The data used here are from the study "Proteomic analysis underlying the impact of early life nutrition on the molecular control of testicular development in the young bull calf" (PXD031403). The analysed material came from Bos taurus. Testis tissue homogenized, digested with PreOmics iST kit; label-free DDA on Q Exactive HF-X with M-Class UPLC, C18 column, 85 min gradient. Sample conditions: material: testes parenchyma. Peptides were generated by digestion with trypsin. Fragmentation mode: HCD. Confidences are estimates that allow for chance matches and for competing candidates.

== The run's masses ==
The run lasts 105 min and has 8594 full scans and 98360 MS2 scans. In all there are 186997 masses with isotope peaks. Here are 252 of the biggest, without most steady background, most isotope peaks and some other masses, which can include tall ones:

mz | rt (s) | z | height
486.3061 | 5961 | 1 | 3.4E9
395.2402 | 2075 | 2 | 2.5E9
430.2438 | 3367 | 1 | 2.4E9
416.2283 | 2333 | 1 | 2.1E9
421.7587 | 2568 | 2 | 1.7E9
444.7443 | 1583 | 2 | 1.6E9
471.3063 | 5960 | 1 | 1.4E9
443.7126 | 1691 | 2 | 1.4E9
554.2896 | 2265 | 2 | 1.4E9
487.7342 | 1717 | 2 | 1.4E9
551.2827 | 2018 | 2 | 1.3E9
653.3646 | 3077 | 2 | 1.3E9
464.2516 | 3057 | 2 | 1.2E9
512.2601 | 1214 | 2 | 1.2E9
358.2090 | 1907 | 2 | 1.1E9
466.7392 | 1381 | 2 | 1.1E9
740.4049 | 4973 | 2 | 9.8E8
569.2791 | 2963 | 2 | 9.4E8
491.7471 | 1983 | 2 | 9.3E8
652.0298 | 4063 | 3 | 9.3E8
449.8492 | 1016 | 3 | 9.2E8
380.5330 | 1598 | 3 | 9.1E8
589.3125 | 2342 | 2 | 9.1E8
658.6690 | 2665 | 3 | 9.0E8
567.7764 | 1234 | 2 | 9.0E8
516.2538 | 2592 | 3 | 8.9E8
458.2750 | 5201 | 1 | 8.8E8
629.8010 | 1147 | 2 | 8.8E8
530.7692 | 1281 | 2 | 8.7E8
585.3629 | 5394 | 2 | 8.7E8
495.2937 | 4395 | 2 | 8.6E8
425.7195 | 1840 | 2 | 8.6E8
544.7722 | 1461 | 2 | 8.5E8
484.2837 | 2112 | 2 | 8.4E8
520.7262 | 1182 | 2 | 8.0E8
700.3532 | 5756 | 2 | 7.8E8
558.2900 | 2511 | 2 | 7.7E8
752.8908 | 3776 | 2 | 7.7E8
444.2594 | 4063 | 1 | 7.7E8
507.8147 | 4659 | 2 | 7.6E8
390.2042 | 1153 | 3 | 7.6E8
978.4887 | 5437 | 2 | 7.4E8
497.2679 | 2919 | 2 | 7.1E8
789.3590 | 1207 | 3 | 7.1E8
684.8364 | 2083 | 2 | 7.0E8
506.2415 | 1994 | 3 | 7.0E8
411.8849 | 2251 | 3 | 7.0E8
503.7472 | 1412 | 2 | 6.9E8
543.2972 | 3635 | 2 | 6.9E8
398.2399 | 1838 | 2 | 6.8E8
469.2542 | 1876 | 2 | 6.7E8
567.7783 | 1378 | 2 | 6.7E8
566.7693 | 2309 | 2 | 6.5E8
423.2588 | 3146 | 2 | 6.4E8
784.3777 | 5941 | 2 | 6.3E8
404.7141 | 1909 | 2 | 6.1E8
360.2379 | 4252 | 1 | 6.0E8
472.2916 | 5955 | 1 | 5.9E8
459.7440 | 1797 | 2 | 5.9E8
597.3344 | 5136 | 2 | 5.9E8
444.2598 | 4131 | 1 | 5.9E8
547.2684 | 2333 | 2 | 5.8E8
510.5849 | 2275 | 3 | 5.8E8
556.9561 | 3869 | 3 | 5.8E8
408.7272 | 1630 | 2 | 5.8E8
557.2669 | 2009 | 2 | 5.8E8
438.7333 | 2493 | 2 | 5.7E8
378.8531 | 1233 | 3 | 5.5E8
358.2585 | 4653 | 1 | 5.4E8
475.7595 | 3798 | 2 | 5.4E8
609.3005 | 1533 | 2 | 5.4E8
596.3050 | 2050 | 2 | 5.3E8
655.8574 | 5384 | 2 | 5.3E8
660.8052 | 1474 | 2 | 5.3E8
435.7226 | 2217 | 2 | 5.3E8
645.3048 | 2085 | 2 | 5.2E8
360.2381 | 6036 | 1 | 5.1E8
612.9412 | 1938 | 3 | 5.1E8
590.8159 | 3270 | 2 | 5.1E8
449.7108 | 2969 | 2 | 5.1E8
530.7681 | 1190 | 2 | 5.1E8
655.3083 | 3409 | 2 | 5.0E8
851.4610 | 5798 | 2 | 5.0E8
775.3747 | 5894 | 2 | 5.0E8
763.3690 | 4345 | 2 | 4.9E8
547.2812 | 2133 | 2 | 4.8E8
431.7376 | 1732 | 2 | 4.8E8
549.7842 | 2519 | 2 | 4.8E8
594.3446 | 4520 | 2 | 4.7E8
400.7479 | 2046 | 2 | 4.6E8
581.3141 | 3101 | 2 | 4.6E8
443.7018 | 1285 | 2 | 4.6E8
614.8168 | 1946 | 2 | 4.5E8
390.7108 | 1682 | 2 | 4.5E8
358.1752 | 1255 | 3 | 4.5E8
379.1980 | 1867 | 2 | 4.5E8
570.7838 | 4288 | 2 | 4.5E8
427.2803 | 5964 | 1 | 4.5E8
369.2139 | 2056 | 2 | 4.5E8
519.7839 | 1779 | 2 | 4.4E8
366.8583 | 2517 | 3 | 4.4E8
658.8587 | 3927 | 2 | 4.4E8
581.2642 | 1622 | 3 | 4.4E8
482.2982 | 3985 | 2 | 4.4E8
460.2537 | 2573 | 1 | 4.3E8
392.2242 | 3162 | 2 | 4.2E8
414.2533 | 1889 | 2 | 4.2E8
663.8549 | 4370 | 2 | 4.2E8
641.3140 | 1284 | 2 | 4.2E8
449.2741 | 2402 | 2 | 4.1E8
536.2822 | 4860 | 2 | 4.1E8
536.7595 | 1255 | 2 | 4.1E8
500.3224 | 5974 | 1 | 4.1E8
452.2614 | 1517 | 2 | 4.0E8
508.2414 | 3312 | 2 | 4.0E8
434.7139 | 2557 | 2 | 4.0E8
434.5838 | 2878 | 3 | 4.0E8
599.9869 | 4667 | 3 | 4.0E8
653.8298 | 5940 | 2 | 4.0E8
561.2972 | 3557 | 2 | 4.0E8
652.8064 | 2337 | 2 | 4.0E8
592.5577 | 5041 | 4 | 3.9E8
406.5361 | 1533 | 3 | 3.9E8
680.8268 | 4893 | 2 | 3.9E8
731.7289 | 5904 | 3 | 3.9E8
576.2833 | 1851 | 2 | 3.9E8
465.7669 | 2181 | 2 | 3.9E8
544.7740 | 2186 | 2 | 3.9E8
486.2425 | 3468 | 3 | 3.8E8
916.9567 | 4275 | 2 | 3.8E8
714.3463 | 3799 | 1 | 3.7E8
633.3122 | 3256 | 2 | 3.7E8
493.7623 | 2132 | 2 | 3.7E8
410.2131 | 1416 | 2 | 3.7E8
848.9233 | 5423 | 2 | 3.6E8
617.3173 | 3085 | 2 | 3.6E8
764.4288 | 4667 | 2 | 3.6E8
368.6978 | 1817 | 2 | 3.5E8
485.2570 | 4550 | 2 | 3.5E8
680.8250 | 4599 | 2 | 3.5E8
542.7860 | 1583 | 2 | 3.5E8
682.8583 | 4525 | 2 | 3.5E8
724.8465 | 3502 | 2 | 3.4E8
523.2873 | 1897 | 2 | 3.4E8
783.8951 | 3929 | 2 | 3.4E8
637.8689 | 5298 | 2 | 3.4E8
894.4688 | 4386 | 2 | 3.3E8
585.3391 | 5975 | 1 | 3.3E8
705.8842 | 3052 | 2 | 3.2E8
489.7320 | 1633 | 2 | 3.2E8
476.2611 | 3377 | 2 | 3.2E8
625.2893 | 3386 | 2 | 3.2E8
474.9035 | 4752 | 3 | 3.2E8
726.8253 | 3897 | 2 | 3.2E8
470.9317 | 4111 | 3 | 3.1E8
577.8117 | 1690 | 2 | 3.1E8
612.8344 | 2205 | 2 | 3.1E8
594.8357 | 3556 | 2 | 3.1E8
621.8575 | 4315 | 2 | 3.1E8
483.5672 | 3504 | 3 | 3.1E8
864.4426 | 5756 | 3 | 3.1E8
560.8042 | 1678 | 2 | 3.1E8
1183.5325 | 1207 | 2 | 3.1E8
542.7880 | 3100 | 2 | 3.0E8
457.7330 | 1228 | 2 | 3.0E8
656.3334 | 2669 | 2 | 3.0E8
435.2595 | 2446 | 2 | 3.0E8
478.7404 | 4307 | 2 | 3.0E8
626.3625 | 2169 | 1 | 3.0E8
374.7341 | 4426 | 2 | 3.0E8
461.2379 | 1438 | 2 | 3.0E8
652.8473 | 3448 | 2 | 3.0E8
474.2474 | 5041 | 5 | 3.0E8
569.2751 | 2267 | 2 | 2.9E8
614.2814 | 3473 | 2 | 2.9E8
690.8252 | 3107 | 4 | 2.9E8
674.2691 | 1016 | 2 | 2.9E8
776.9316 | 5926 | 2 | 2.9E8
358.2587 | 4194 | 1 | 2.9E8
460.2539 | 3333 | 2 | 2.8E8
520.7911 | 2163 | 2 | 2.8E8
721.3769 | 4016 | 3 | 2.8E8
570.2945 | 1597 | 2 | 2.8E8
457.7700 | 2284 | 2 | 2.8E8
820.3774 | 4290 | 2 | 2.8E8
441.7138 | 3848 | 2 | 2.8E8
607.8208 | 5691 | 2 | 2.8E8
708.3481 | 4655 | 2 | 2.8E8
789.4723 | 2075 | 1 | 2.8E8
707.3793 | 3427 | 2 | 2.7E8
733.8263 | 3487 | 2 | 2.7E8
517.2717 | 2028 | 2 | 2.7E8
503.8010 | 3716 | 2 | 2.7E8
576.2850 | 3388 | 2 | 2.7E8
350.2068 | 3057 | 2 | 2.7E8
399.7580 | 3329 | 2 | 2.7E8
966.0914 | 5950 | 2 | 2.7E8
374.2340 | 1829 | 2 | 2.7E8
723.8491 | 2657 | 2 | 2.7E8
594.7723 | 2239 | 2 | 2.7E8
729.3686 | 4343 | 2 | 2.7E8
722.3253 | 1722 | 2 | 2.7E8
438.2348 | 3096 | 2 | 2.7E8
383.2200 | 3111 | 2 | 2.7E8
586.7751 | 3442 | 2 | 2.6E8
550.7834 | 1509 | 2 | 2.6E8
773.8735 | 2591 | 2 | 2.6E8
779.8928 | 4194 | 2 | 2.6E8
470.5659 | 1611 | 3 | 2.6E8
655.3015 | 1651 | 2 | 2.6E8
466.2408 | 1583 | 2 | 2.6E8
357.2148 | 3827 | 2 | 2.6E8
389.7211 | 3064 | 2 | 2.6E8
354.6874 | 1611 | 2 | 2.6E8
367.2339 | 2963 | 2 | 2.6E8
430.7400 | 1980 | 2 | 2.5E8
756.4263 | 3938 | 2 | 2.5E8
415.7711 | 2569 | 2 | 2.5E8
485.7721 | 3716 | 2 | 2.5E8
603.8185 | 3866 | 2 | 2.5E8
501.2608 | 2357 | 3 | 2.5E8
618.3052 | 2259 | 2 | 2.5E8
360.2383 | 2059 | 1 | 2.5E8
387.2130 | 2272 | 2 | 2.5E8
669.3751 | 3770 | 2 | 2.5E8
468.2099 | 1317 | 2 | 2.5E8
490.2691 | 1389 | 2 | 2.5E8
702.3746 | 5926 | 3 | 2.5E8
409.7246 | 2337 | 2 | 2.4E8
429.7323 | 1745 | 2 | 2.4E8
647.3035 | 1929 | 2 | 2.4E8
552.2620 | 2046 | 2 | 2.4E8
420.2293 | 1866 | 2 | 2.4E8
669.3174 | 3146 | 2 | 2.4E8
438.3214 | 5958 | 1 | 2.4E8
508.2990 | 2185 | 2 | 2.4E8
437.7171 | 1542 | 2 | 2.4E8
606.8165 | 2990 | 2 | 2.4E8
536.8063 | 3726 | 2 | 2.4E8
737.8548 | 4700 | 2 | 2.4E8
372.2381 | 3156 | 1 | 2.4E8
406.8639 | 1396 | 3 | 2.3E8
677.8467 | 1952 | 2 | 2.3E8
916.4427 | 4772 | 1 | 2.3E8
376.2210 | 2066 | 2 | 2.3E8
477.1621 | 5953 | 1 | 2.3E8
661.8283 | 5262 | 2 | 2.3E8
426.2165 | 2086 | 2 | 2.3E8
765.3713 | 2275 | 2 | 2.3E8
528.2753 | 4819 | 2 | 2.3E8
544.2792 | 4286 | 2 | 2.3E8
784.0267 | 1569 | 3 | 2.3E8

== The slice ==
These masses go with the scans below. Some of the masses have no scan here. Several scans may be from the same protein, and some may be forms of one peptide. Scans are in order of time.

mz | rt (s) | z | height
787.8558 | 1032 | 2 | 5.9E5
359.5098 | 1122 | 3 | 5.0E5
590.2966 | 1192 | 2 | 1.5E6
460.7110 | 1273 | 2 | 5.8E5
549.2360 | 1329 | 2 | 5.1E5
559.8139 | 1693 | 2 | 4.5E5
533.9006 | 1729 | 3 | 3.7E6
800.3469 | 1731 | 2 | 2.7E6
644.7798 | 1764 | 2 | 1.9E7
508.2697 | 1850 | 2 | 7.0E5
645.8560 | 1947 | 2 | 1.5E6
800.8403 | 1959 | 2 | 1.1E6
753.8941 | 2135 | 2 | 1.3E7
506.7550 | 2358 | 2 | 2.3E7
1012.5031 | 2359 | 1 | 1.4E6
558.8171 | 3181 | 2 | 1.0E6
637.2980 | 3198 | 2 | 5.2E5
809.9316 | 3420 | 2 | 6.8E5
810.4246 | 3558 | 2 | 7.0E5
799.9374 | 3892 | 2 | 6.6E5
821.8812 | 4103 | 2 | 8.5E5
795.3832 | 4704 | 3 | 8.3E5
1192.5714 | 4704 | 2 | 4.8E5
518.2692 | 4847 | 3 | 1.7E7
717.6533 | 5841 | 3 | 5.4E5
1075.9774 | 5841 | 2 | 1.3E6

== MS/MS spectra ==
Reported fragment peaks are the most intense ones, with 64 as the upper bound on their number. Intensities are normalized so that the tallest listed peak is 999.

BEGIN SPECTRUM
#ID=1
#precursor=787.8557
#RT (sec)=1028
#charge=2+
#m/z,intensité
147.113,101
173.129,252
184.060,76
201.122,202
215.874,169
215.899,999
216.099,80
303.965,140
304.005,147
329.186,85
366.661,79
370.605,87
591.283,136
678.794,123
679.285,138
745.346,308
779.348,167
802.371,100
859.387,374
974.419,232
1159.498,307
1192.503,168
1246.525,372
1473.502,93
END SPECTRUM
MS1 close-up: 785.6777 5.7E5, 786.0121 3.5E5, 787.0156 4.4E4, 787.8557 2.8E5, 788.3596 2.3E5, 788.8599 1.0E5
Sequence: SLQSGQDGGPGGGNSEK
Conf.: 0.99
Marked peaks: 859.387 = y(10); 1246.525 = y(14); 745.346 = y(8); 1159.498 = y(13); 173.129 = a(2); 974.419 = y(11); 201.122 = b(2); 779.348 = parent-17^2; 679.285 = y(15)-17^2; 591.283 = y(6); 678.794 = y(15)-18^2; 147.113 = y(1); 802.371 = y(9); 329.186 = b(3); 216.099 = QS internal

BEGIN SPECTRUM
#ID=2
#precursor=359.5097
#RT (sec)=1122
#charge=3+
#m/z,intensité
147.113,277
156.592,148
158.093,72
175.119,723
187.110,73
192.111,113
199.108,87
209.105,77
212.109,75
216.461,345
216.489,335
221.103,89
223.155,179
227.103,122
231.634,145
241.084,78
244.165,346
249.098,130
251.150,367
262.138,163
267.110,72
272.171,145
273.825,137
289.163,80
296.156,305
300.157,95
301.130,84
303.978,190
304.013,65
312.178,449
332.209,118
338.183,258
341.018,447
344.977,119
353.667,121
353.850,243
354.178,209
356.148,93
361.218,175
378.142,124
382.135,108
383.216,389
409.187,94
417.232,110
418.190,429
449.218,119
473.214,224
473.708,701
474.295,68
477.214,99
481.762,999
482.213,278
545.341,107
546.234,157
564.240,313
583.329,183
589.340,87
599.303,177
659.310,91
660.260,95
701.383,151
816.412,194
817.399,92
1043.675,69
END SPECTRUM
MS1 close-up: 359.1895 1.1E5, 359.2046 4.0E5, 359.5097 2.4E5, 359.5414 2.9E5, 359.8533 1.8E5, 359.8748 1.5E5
Sequence: LQEDEMRR
Conf.: 0.90
Marked peaks: 175.119 = y(1); 473.708 = y(7)-17^2; 418.190 = y(6)^2; 296.156 = y(4)^2; 482.213 = y(7)^2; 473.214 = y(7)-18^2; 231.634 = y(3)^2; 353.667 = y(5)^2; 409.187 = y(6)-18^2; 158.093 = y(1)-17

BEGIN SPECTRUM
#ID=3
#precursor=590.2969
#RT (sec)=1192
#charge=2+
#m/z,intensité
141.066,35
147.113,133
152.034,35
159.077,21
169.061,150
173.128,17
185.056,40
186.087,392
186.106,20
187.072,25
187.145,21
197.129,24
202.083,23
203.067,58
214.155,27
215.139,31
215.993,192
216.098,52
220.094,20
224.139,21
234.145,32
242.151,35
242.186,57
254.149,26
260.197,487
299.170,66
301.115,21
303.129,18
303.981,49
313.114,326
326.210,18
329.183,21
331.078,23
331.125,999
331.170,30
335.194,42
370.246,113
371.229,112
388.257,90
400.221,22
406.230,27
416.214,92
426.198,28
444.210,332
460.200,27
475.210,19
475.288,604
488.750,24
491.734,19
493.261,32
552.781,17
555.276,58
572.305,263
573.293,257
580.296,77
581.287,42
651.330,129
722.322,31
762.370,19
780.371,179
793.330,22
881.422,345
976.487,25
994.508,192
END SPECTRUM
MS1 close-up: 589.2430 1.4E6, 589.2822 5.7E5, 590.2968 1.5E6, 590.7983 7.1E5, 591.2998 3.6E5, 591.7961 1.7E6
Sequence: GQLTEASSATSK
Conf.: 0.99
Marked peaks: 186.087 = b(2); 881.422 = y(9); 994.508 = y(10); 780.371 = y(8); 169.061 = b(2)-17; 147.113 = y(1); 651.330 = y(7); 580.296 = y(6); 299.170 = b(3); 335.194 = y(3); 581.287 = parent-18^2; 234.145 = y(2); 493.261 = y(5); 406.230 = y(4); 976.487 = y(10)-18; 488.750 = y(10)-18^2; 400.221 = b(4); 762.370 = y(8)-18; 552.781 = y(11)-18^2

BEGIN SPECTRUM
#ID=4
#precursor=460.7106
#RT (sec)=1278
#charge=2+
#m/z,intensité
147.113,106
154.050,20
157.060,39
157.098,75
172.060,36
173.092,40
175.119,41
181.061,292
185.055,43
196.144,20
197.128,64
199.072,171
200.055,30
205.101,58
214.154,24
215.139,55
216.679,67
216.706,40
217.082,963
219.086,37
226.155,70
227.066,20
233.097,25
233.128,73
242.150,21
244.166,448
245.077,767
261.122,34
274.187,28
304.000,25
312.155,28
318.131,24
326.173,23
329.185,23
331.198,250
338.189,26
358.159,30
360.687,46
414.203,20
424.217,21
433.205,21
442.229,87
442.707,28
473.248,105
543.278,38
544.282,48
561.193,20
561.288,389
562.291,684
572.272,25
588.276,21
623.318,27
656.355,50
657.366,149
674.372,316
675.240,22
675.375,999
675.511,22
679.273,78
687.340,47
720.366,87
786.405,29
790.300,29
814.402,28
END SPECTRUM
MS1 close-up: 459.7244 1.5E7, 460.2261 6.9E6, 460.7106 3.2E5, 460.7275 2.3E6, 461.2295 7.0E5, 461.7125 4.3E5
Sequence: LQEDEMR
Conf.: 0.70
Marked peaks: 679.273 = y(5); 175.119 = y(1); 790.300 = y(6)-17; 214.154 = a(2); 242.150 = b(2)

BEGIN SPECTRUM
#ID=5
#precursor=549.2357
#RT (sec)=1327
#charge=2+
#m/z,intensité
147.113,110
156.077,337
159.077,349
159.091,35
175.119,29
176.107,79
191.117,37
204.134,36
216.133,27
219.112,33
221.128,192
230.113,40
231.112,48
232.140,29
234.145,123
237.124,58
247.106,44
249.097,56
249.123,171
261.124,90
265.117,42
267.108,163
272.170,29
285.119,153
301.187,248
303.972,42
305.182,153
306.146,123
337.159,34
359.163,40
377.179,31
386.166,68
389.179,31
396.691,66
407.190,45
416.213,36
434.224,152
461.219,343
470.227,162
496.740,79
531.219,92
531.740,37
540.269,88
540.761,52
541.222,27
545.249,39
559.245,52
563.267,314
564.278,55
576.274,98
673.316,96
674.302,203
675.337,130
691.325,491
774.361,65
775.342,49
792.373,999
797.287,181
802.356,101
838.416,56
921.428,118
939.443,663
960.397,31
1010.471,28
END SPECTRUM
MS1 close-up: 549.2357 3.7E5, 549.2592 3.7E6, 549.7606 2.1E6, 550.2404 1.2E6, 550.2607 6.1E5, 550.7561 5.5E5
Sequence: HGDEWGDPGK
Conf.: 0.90
Marked peaks: 301.187 = y(3); 797.287 = b(7); 147.113 = y(1); 386.166 = y(7)-17^2; 237.124 = y(5)^2; 204.134 = y(2); 416.213 = y(4); 159.091 = imm(W); 960.397 = y(9)

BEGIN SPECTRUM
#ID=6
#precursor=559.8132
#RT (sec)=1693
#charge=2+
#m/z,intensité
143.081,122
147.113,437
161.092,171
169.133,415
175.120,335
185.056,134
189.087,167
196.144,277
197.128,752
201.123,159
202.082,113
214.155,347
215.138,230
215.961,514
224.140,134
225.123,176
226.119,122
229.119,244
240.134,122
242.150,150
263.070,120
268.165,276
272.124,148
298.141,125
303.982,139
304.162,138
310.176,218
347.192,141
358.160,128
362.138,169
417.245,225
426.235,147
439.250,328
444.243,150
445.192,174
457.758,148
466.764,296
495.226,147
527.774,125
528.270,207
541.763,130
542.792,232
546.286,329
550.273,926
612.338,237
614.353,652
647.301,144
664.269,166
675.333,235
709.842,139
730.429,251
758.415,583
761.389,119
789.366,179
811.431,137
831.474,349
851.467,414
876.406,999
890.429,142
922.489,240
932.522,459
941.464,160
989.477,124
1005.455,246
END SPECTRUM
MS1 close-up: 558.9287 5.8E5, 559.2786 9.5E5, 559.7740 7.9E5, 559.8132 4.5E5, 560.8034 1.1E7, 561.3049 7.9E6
Sequence: PVAPAAPAPAEK
Conf.: 0.98
Marked peaks: 197.128 = b(2); 147.113 = y(1); 169.133 = a(2); 851.467 = y(9); 268.165 = b(3); 922.489 = y(10); 612.338 = y(6); 444.243 = y(4); 426.235 = y(9)^2; 347.192 = y(3)

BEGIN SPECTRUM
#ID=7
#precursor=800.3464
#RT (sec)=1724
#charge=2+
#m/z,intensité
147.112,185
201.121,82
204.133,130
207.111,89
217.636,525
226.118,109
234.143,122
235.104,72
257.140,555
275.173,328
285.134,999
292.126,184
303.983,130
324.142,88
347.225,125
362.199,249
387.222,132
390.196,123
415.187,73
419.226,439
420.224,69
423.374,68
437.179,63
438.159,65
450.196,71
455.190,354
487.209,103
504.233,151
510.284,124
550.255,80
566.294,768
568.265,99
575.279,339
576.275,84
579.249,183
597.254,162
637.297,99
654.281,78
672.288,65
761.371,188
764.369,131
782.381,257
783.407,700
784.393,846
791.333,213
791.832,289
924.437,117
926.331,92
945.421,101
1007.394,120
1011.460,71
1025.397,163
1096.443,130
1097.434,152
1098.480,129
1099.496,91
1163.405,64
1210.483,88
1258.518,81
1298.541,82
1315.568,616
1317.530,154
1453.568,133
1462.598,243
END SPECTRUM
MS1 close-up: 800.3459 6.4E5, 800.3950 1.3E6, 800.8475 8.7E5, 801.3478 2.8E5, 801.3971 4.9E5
Sequence: HFGC[Carbamidomethyl]SSYSVANNEK
Conf.: 0.99
Marked peaks: 285.134 = b(2); 1315.568 = y(12); 257.140 = a(2); 575.279 = y(5); 791.832 = parent-17^2; 1462.598 = y(13); 791.333 = parent-18^2; 761.371 = y(7); 147.112 = y(1); 1025.397 = b(9); 504.233 = y(4); 1453.568 = b(13); 1096.443 = b(10); 1098.480 = y(10); 390.196 = y(3); 1007.394 = b(9)-18; 924.437 = y(8); 487.209 = y(4)-17; 926.331 = b(8); 1210.483 = b(11); 324.142 = b(3)-18; 1298.541 = y(12)-17; 1258.518 = y(11); 1011.460 = y(9)

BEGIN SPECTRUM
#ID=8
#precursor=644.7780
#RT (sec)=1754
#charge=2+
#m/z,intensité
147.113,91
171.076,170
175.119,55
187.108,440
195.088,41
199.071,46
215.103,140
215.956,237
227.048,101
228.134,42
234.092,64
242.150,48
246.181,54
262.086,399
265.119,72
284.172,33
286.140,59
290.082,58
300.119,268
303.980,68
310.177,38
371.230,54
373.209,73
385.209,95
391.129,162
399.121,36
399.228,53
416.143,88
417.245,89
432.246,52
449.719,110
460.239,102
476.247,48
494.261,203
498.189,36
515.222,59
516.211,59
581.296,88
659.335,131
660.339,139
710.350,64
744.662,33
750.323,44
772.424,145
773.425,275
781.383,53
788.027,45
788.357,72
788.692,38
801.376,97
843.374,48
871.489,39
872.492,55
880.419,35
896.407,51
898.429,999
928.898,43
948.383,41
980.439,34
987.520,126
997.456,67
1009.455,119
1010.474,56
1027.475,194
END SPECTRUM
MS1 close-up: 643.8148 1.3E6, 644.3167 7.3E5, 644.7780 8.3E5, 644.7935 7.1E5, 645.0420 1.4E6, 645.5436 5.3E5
Sequence: TC[Carbamidomethyl]EPGYSPSYK
Conf.: 0.99
Marked peaks: 898.429 = y(8); 262.086 = b(2); 494.261 = y(4); 1027.475 = y(9); 391.129 = b(3); 1009.455 = y(9)-18; 449.719 = y(8)^2; 801.376 = y(7); 147.113 = y(1); 581.296 = y(5); 234.092 = a(2); 476.247 = y(4)-18; 310.177 = y(2); 880.419 = y(8)-18
Probable second peptide in the scan: DGQDVIAQSPEK, charge 2, m/z 643.81; its peaks: 373.209 = y(3); 416.143 = b(4); 460.239 = y(4); 659.335 = y(6); 772.424 = y(7); 871.489 = y(8)

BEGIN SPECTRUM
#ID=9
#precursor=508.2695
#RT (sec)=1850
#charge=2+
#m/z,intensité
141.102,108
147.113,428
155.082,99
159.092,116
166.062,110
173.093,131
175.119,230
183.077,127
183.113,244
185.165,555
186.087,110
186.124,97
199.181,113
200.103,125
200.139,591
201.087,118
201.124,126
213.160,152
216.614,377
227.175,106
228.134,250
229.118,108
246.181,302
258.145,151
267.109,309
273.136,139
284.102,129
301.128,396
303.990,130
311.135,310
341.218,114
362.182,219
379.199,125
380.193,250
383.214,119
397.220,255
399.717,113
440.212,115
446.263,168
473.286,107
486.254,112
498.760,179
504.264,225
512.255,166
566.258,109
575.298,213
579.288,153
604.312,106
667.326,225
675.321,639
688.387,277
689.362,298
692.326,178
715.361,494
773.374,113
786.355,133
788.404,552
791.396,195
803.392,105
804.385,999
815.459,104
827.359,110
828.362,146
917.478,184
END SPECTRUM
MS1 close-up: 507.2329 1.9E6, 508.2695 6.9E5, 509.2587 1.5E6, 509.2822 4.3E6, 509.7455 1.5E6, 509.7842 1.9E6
Sequence: NLLYEHAR
Conf.: 0.99
Marked peaks: 675.321 = y(5); 200.139 = a(2); 788.404 = y(6); 228.134 = b(2); 175.119 = y(1); 512.255 = y(4); 383.214 = y(3); 341.218 = b(3)
Probable second peptide in the scan: HELQANC[Carbamidomethyl]YEEVK, charge 3, m/z 507.23; its peaks: 147.113 = y(1); 246.181 = y(2); 267.109 = b(2); 380.193 = b(3); 504.264 = y(4); 579.288 = b(5); 667.326 = y(5); 827.359 = y(6)

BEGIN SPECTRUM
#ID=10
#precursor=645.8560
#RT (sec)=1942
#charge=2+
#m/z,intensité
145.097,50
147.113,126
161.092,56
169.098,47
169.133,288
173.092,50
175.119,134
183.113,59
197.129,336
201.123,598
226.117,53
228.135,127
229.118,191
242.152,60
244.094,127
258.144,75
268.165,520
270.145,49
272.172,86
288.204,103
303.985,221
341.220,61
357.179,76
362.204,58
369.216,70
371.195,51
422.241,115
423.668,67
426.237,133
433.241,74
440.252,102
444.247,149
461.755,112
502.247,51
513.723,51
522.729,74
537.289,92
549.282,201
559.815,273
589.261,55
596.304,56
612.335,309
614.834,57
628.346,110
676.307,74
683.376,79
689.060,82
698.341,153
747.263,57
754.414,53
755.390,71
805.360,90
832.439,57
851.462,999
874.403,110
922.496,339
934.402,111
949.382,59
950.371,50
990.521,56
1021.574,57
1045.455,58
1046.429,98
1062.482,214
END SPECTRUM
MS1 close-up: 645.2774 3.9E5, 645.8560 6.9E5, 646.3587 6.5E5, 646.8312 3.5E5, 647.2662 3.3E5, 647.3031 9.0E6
Against scan 6, this peptide measures about 172.09 Da heavier. Shared peaks include that scan's y(1), y(4), y(6), y(9), y(9)^2 and y(10). Shifted by that mass: that scan's b(2) to 369.216 (b(4) here), b(3) to 440.252 (b(5) here).
Sequence: TAPVAPAAPAPAEK
Conf.: 0.99
Marked peaks: 851.462 = y(9); 268.165 = APV internal; 922.496 = y(10); 612.335 = y(6); 559.815 = y(12)^2; 444.247 = y(4); 426.237 = y(9)^2; 147.113 = y(1); 422.241 = b(5)-18; 461.755 = y(10)^2; 440.252 = b(5); 683.376 = y(7); 258.144 = y(2)-18; 369.216 = b(4); 341.220 = a(4); 242.152 = a(3); 1021.574 = y(11); 754.414 = y(8); 145.097 = a(2); 173.092 = b(2); 270.145 = b(3)

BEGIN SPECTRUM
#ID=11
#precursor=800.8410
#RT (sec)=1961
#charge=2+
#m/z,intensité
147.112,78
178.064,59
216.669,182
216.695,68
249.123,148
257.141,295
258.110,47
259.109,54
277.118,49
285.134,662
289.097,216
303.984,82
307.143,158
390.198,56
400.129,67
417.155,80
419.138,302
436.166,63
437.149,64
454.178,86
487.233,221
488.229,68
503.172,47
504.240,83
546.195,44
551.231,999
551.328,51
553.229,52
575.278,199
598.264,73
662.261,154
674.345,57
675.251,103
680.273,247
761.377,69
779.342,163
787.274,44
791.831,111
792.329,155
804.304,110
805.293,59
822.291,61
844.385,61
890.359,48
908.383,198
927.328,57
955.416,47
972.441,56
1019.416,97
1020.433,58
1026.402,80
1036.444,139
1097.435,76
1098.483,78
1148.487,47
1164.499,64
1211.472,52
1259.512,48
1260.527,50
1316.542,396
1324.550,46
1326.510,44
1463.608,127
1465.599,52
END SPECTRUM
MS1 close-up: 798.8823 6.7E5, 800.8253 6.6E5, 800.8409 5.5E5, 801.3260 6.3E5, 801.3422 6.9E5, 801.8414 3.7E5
Sequence: not identified

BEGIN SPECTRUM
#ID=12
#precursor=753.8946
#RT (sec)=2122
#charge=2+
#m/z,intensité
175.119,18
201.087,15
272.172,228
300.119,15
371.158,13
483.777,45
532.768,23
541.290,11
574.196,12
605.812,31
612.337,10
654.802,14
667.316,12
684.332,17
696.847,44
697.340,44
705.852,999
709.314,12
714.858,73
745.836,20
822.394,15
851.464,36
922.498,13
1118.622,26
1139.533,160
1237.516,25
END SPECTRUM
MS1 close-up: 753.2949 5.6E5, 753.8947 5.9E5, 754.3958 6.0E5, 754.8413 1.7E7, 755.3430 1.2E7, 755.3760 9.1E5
Relative to scan 10, this peptide measures about 216.08 Da heavier. Shared peaks include scan 10's y(6), y(9) and y(10).
Sequence: SETAPVAPAAPAPAEK
Conf.: 0.90
Marked peaks: 851.464 = y(9); 1118.622 = y(12); 300.119 = b(3)-18; 371.158 = b(4)-18; 922.498 = y(10); 612.337 = y(6)

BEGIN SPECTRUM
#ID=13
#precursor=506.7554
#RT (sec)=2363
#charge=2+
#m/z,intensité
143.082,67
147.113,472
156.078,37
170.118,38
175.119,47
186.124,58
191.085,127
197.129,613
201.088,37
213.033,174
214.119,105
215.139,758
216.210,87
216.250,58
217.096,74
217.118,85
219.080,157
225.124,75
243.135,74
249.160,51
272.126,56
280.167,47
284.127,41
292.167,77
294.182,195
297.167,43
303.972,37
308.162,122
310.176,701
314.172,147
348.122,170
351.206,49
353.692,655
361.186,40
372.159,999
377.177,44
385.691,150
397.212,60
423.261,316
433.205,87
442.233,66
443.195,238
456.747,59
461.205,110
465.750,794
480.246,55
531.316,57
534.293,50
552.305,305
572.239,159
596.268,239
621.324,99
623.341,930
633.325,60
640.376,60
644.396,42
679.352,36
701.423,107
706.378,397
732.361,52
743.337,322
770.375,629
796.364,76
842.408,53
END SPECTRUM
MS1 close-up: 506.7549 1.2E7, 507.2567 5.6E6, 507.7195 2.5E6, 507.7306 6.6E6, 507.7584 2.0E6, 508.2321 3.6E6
Sequence: EIM[Oxidation]AEIYK
Conf.: 0.99
Marked peaks: 372.159 = b(3)-18; 623.341 = y(5); 215.139 = a(2); 310.176 = y(2); 353.692 = y(6)-64^2; 770.375 = y(6); 147.113 = y(1); 706.378 = y(6)-64; 423.261 = y(3); 552.305 = y(4); 443.195 = b(4)-18; 348.122 = M[Oxidation]AE internal; 572.239 = b(5)-18; 219.080 = M[Oxidation]A internal; 385.691 = y(6)^2; 314.172 = AEI internal; 191.085 = M[Oxidation]A-28 internal; 461.205 = b(4); 292.167 = y(2)-18; 225.124 = b(2)-18; 243.135 = b(2); 442.233 = y(7)^2; 397.212 = b(4)-64; 534.293 = y(4)-18; 377.177 = y(6)-17^2; 201.088 = AE internal
Probable second peptide in the scan: GDVFYEER, charge 2, m/z 507.73; its peaks: 175.119 = y(1); 272.126 = b(3); 433.205 = y(3); 596.268 = y(4); 743.337 = y(5); 842.408 = y(6)

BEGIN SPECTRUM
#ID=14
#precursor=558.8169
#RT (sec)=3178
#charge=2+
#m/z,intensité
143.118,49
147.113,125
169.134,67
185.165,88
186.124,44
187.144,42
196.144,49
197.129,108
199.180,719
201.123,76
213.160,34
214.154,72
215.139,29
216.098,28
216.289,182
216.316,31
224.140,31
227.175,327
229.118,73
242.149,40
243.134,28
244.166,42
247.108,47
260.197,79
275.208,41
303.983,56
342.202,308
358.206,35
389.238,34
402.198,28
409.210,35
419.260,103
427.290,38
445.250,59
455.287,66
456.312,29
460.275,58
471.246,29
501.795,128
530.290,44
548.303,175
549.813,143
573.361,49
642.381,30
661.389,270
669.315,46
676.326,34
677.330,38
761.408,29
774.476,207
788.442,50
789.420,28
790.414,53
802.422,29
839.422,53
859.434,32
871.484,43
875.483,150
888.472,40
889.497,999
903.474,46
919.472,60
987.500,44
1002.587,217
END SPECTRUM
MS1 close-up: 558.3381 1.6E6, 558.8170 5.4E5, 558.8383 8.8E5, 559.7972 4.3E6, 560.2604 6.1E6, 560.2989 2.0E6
Sequence: QLSSQLAELK
Conf.: 0.99
Marked peaks: 342.202 = y(6)-18^2; 875.483 = y(8); 549.813 = parent-18^2; 147.113 = y(1); 260.197 = y(2); 214.154 = a(2); 460.275 = y(4); 839.422 = b(8)-18; 788.442 = y(7); 573.361 = y(5); 242.149 = b(2); 389.238 = y(3); 224.140 = b(2)-18

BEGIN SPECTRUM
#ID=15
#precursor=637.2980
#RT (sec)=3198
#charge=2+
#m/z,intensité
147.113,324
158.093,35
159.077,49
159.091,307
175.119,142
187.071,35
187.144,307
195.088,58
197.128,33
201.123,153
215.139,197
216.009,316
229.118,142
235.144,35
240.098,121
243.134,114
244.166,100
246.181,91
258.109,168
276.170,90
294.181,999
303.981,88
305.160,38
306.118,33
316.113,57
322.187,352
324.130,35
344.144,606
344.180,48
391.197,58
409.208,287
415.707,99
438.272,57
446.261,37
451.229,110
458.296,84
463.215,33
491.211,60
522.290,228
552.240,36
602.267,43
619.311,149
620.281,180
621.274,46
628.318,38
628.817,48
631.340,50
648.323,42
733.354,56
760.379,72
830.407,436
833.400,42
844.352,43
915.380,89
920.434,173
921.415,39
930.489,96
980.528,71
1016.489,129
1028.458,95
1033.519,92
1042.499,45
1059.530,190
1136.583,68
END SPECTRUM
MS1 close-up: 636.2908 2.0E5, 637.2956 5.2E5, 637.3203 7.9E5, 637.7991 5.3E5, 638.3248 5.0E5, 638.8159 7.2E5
Sequence: EQWPN[Deamidated]C[Carbamidomethyl]PTIK
Conf.: 0.95
Marked peaks: 830.407 = y(7); 147.113 = y(1); 159.091 = imm(W); 258.109 = b(2); 1016.489 = y(8); 240.098 = b(2)-18; 415.707 = y(7)^2; 458.296 = y(4); 733.354 = y(6)

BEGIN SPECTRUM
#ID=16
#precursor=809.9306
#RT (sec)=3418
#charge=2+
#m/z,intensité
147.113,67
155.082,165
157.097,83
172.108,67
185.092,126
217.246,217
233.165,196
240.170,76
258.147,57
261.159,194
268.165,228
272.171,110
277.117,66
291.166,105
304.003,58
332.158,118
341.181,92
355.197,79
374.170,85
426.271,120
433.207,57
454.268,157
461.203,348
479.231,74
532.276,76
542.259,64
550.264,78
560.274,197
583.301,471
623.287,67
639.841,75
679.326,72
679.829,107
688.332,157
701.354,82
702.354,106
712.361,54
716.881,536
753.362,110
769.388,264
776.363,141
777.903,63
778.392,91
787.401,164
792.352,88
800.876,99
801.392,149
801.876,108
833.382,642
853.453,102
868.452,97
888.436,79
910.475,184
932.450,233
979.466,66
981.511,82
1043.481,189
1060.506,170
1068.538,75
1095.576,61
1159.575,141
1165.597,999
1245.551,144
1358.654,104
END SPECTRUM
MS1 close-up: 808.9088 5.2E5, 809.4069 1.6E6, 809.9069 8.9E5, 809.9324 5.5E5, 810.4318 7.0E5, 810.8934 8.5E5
Sequence: VSPGLPSAGPENGALPR
Conf.: 0.99
Marked peaks: 1165.597 = y(12); 716.881 = y(15)^2; 583.301 = y(12)^2; 268.165 = PGL internal; 910.475 = y(9); 454.268 = b(5); 426.271 = a(5); 272.171 = y(2); 853.453 = y(8); 341.181 = b(4); 981.511 = y(10); 355.197 = SPGL internal; 1068.538 = y(11); 639.841 = y(13)^2
Probable second peptide in the scan: SPFEVQVGPEAGM[Oxidation]QK, charge 2, m/z 810.39; its peaks: 147.113 = y(1); 185.092 = b(2); 332.158 = b(3); 461.203 = b(4); 479.231 = y(4); 550.264 = y(5); 560.274 = b(5); 688.332 = b(6); 776.363 = y(7); 787.401 = b(7); 833.382 = y(8); 932.450 = y(9); 1060.506 = y(10); 1159.575 = y(11)

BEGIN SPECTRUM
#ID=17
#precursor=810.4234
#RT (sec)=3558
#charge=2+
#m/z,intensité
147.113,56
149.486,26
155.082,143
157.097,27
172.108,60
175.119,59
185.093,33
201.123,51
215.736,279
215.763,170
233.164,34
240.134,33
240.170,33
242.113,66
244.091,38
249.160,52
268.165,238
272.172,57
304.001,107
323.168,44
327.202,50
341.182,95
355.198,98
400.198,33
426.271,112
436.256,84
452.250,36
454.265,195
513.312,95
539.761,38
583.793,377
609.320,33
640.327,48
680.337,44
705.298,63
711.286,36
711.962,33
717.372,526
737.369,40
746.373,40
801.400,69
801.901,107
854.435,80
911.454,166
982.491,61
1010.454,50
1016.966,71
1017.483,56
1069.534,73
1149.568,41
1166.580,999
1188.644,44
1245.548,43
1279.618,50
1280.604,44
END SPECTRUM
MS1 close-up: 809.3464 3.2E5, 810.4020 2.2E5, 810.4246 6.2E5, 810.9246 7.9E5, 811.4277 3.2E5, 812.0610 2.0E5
Relative to scan 16, this peptide measures about 0.99 Da heavier. Recurring here: that scan's b(4), b(5) and y(2). Shifted by that mass: scan 16's y(8) to 854.435, y(9) to 911.454, y(10) to 982.491, y(11) to 1069.534, y(12) to 1166.580.
Sequence: VSPGLPSAGPEN[Deamidated]GALPR
Conf.: 0.95
Marked peaks: 1166.580 = y(12); 717.372 = y(15)^2; 583.793 = y(12)^2; 268.165 = PGL internal; 454.265 = b(5); 911.454 = y(9); 155.082 = PG internal; 426.271 = a(5); 801.901 = parent-17^2; 355.198 = SPGL internal; 513.312 = y(5); 341.182 = b(4); 436.256 = b(5)-18; 854.435 = y(8); 1069.534 = y(11); 242.113 = SPG internal; 982.491 = y(10); 175.119 = y(1); 272.172 = y(2); 323.168 = b(4)-18; 244.091 = N[Deamidated]GA internal; 452.250 = PGLPS internal; 185.093 = SP internal; 157.097 = SP-28 internal

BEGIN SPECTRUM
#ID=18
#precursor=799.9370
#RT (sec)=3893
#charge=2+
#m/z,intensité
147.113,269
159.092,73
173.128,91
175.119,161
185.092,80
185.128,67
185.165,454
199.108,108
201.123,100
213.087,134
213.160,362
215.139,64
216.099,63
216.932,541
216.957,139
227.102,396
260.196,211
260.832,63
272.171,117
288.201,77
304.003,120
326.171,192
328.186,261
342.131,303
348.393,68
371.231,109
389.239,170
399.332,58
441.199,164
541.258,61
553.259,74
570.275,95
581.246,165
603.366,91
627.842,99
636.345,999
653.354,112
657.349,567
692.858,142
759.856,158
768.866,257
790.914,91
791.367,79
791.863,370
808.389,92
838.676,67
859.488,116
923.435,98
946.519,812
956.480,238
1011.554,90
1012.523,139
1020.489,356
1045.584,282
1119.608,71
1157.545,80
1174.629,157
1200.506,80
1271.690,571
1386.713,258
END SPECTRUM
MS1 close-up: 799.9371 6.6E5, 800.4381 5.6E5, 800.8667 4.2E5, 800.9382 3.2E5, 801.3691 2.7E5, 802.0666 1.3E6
Sequence: VLDPEVSQQTIELK
Conf.: 0.99
Marked peaks: 636.345 = y(11)^2; 946.519 = y(8); 1271.690 = y(11); 185.165 = a(2); 227.102 = PE internal; 213.160 = b(2); 342.131 = DPE internal; 1045.584 = y(9); 147.113 = y(1); 328.186 = b(3); 1386.713 = y(12); 260.196 = y(2); 326.171 = LDP internal; 389.239 = y(3); 441.199 = DPEV internal; 1174.629 = y(10); 213.087 = DP internal; 859.488 = y(7); 653.354 = b(6); 371.231 = y(3)-18; 199.108 = PE-28 internal; 603.366 = y(5); 185.092 = DP-28 internal; 215.139 = TI internal; 216.099 = SQ internal; 541.258 = PEVSQ internal
Probable second peptide in the scan: EWQHPDLFM[Oxidation]PER, charge 2, m/z 800.87; its peaks: 175.119 = y(1); 581.246 = b(4); 923.435 = y(7); 1157.545 = y(9); 1200.506 = b(9)

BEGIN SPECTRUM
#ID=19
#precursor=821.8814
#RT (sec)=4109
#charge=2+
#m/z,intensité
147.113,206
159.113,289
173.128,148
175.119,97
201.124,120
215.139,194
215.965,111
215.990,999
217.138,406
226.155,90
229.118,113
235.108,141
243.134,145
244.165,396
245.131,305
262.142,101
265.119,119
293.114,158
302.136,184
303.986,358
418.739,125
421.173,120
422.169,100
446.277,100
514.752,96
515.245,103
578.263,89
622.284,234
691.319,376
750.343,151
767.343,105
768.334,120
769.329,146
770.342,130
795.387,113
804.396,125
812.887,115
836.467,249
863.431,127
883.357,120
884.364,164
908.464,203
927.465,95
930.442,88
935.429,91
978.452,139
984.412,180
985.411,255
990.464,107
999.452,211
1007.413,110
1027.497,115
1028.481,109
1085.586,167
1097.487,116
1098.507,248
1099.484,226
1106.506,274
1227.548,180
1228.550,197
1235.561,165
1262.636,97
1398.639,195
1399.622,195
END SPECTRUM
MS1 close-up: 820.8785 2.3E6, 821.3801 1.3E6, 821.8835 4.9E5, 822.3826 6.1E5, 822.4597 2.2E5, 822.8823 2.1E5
Sequence: MLYEQDLQSLC[Carbamidomethyl]DK
Conf.: 0.90
Marked peaks: 217.138 = a(2); 245.131 = b(2); 1106.506 = y(9); 622.284 = y(5); 147.113 = y(1); 1398.639 = y(11); 1235.561 = y(10); 750.343 = y(6); 978.452 = y(8); 863.431 = y(7); 421.173 = YEQ internal; 812.887 = parent-18^2; 262.142 = y(2); 422.169 = y(3)

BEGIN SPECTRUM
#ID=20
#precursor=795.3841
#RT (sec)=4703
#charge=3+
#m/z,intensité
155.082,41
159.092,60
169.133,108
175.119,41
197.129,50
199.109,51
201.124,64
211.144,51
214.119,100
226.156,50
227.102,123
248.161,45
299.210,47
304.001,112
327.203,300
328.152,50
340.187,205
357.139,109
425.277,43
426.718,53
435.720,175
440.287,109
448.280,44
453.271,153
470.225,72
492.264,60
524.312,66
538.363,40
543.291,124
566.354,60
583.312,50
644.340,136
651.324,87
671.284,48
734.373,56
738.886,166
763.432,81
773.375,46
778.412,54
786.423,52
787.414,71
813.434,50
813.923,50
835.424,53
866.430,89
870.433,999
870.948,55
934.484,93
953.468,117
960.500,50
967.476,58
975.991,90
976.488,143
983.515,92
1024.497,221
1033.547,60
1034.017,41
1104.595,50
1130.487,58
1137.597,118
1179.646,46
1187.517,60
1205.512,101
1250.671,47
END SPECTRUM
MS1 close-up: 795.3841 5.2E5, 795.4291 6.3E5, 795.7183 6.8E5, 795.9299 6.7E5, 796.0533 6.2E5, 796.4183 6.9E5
Sequence: EGASSWASDGSLGPVLPETPSSPR
Conf.: 0.90
Marked peaks: 870.433 = y(8); 435.720 = y(8)^2; 738.886 = y(15)-17^2; 644.340 = y(6); 543.291 = y(5); 1205.512 = b(13); 983.515 = y(9); 159.092 = imm(W); 1187.517 = b(13)-18; 492.264 = y(9)^2; 1130.487 = b(12)-18; 426.718 = y(8)-18^2; 328.152 = PET internal; 671.284 = b(7)-18; 773.375 = y(7); 1179.646 = y(11); 175.119 = y(1)
Probable second peptide in the scan: IPELLASGM[Oxidation]VDSLTK, charge 2, m/z 795.43; its peaks: 211.144 = b(2); 248.161 = y(2); 340.187 = b(3); 448.280 = y(4); 453.271 = b(4); 566.354 = b(5); 866.430 = y(8); 953.468 = y(9); 1024.497 = y(10); 1250.671 = y(12)

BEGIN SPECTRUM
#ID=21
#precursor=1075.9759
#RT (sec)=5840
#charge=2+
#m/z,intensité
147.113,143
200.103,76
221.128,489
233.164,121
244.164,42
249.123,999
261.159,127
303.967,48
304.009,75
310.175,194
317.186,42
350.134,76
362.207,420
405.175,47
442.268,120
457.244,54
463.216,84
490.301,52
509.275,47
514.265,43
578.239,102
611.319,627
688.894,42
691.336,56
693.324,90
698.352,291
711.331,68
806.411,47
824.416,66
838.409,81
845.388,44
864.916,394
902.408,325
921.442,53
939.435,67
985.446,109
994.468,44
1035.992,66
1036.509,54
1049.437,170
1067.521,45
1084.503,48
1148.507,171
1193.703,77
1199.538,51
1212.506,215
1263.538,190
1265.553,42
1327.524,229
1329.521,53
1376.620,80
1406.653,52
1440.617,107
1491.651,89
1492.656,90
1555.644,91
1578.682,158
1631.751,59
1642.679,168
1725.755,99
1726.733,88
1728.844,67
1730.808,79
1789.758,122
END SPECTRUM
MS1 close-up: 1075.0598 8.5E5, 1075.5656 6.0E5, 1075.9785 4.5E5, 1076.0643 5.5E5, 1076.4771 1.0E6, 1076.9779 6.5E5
Sequence: TFIFSDLDYM[Oxidation]GM[Oxidation]SPGFYK
Conf.: 0.99
Marked peaks: 249.123 = b(2); 611.319 = y(5); 221.128 = a(2); 362.207 = b(3); 902.408 = y(8); 698.352 = y(6); 1327.524 = y(11); 1212.506 = y(10); 310.175 = y(2); 1263.538 = y(11)-64; 1148.507 = y(10)-64; 1049.437 = y(9); 1642.679 = y(14); 1578.682 = y(14)-64; 147.113 = y(1); 261.159 = FI internal; 1789.758 = y(15); 233.164 = FI-28 internal; 985.446 = y(9)-64; 1440.617 = y(12); 1555.644 = y(13); 1492.656 = y(13)-64+i; 693.324 = b(6)-18; 1491.651 = y(13)-64; 463.216 = IFSD internal; 838.409 = y(8)-64; 1376.620 = y(12)-64; 350.134 = FSD internal; 711.331 = b(6); 939.435 = b(8); 824.416 = b(7); 457.244 = y(3); 921.442 = b(8)-18; 1084.503 = b(9)-18; 509.275 = b(4); 806.411 = b(7)-18; 845.388 = y(7); 514.265 = y(4)

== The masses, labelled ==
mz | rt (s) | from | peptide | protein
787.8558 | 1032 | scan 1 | SLQSGQDGGPGGGNSEK | LIMD1
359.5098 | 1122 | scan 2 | LQEDEMRR | UBXN1
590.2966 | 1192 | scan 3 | GQLTEASSATSK | ITPR2
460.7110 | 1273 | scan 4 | LQEDEMR (uncertain) | UBXN1, if the peptide is right
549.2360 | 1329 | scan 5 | HGDEWGDPGK | UNK
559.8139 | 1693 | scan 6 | PVAPAAPAPAEK | H1-3
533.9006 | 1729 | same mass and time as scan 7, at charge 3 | HFGC[Carbamidomethyl]SSYSVANNEK | CTSB
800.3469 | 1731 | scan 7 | HFGC[Carbamidomethyl]SSYSVANNEK | CTSB
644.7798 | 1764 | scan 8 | TC[Carbamidomethyl]EPGYSPSYK | CTSB
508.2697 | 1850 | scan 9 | NLLYEHAR | SARS2
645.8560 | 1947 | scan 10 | TAPVAPAAPAPAEK | H1-3
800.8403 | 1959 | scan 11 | unknown | -
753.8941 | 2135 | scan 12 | SETAPVAPAAPAPAEK | H1-3
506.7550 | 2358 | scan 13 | EIM[Oxidation]AEIYK | CTSB
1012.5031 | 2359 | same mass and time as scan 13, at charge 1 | EIM[Oxidation]AEIYK | CTSB
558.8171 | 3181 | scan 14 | QLSSQLAELK | ITPR2
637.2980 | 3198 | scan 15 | EQWPN[Deamidated]C[Carbamidomethyl]PTIK | CTSB
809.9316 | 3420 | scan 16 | VSPGLPSAGPENGALPR | LIMD1
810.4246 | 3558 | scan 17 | VSPGLPSAGPEN[Deamidated]GALPR | LIMD1
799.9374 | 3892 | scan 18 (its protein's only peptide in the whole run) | VLDPEVSQQTIELK | IFT20 (rests on one peptide)
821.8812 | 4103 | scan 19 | MLYEQDLQSLC[Carbamidomethyl]DK | ZHX3
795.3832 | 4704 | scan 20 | EGASSWASDGSLGPVLPETPSSPR | LIMD1
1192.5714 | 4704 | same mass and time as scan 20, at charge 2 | EGASSWASDGSLGPVLPETPSSPR | LIMD1
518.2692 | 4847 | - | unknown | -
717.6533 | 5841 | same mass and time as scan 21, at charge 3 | TFIFSDLDYM[Oxidation]GM[Oxidation]SPGFYK | WARS1
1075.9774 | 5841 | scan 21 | TFIFSDLDYM[Oxidation]GM[Oxidation]SPGFYK | WARS1

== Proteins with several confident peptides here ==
- Scans 1, 16, 17 and 20: 3 peptides of LIM domain-containing protein 1 (LIMD1, G5E5X0). These scans cover residues 241-257, 270-286 and 401-424 of its 674 residues.
- Scans 3 and 14: 2 peptides of Inositol 1,4,5-trisphosphate-gated calcium channel ITPR2 (ITPR2, Q8WN96). These scans cover residues 1865-1876 and 2662-2671 of its 2701 residues.
- Scans 6, 10 and 12: 3 peptides of Histone H1.3 (H1-3, A7MAZ5). These scans cover residues 2-17 of its 221 residues.
- Scans 7, 8, 13 and 15: 4 peptides of Cathepsin B (CTSB, P07688). These scans cover residues 88-97, 210-220 and 224-245 of its 335 residues.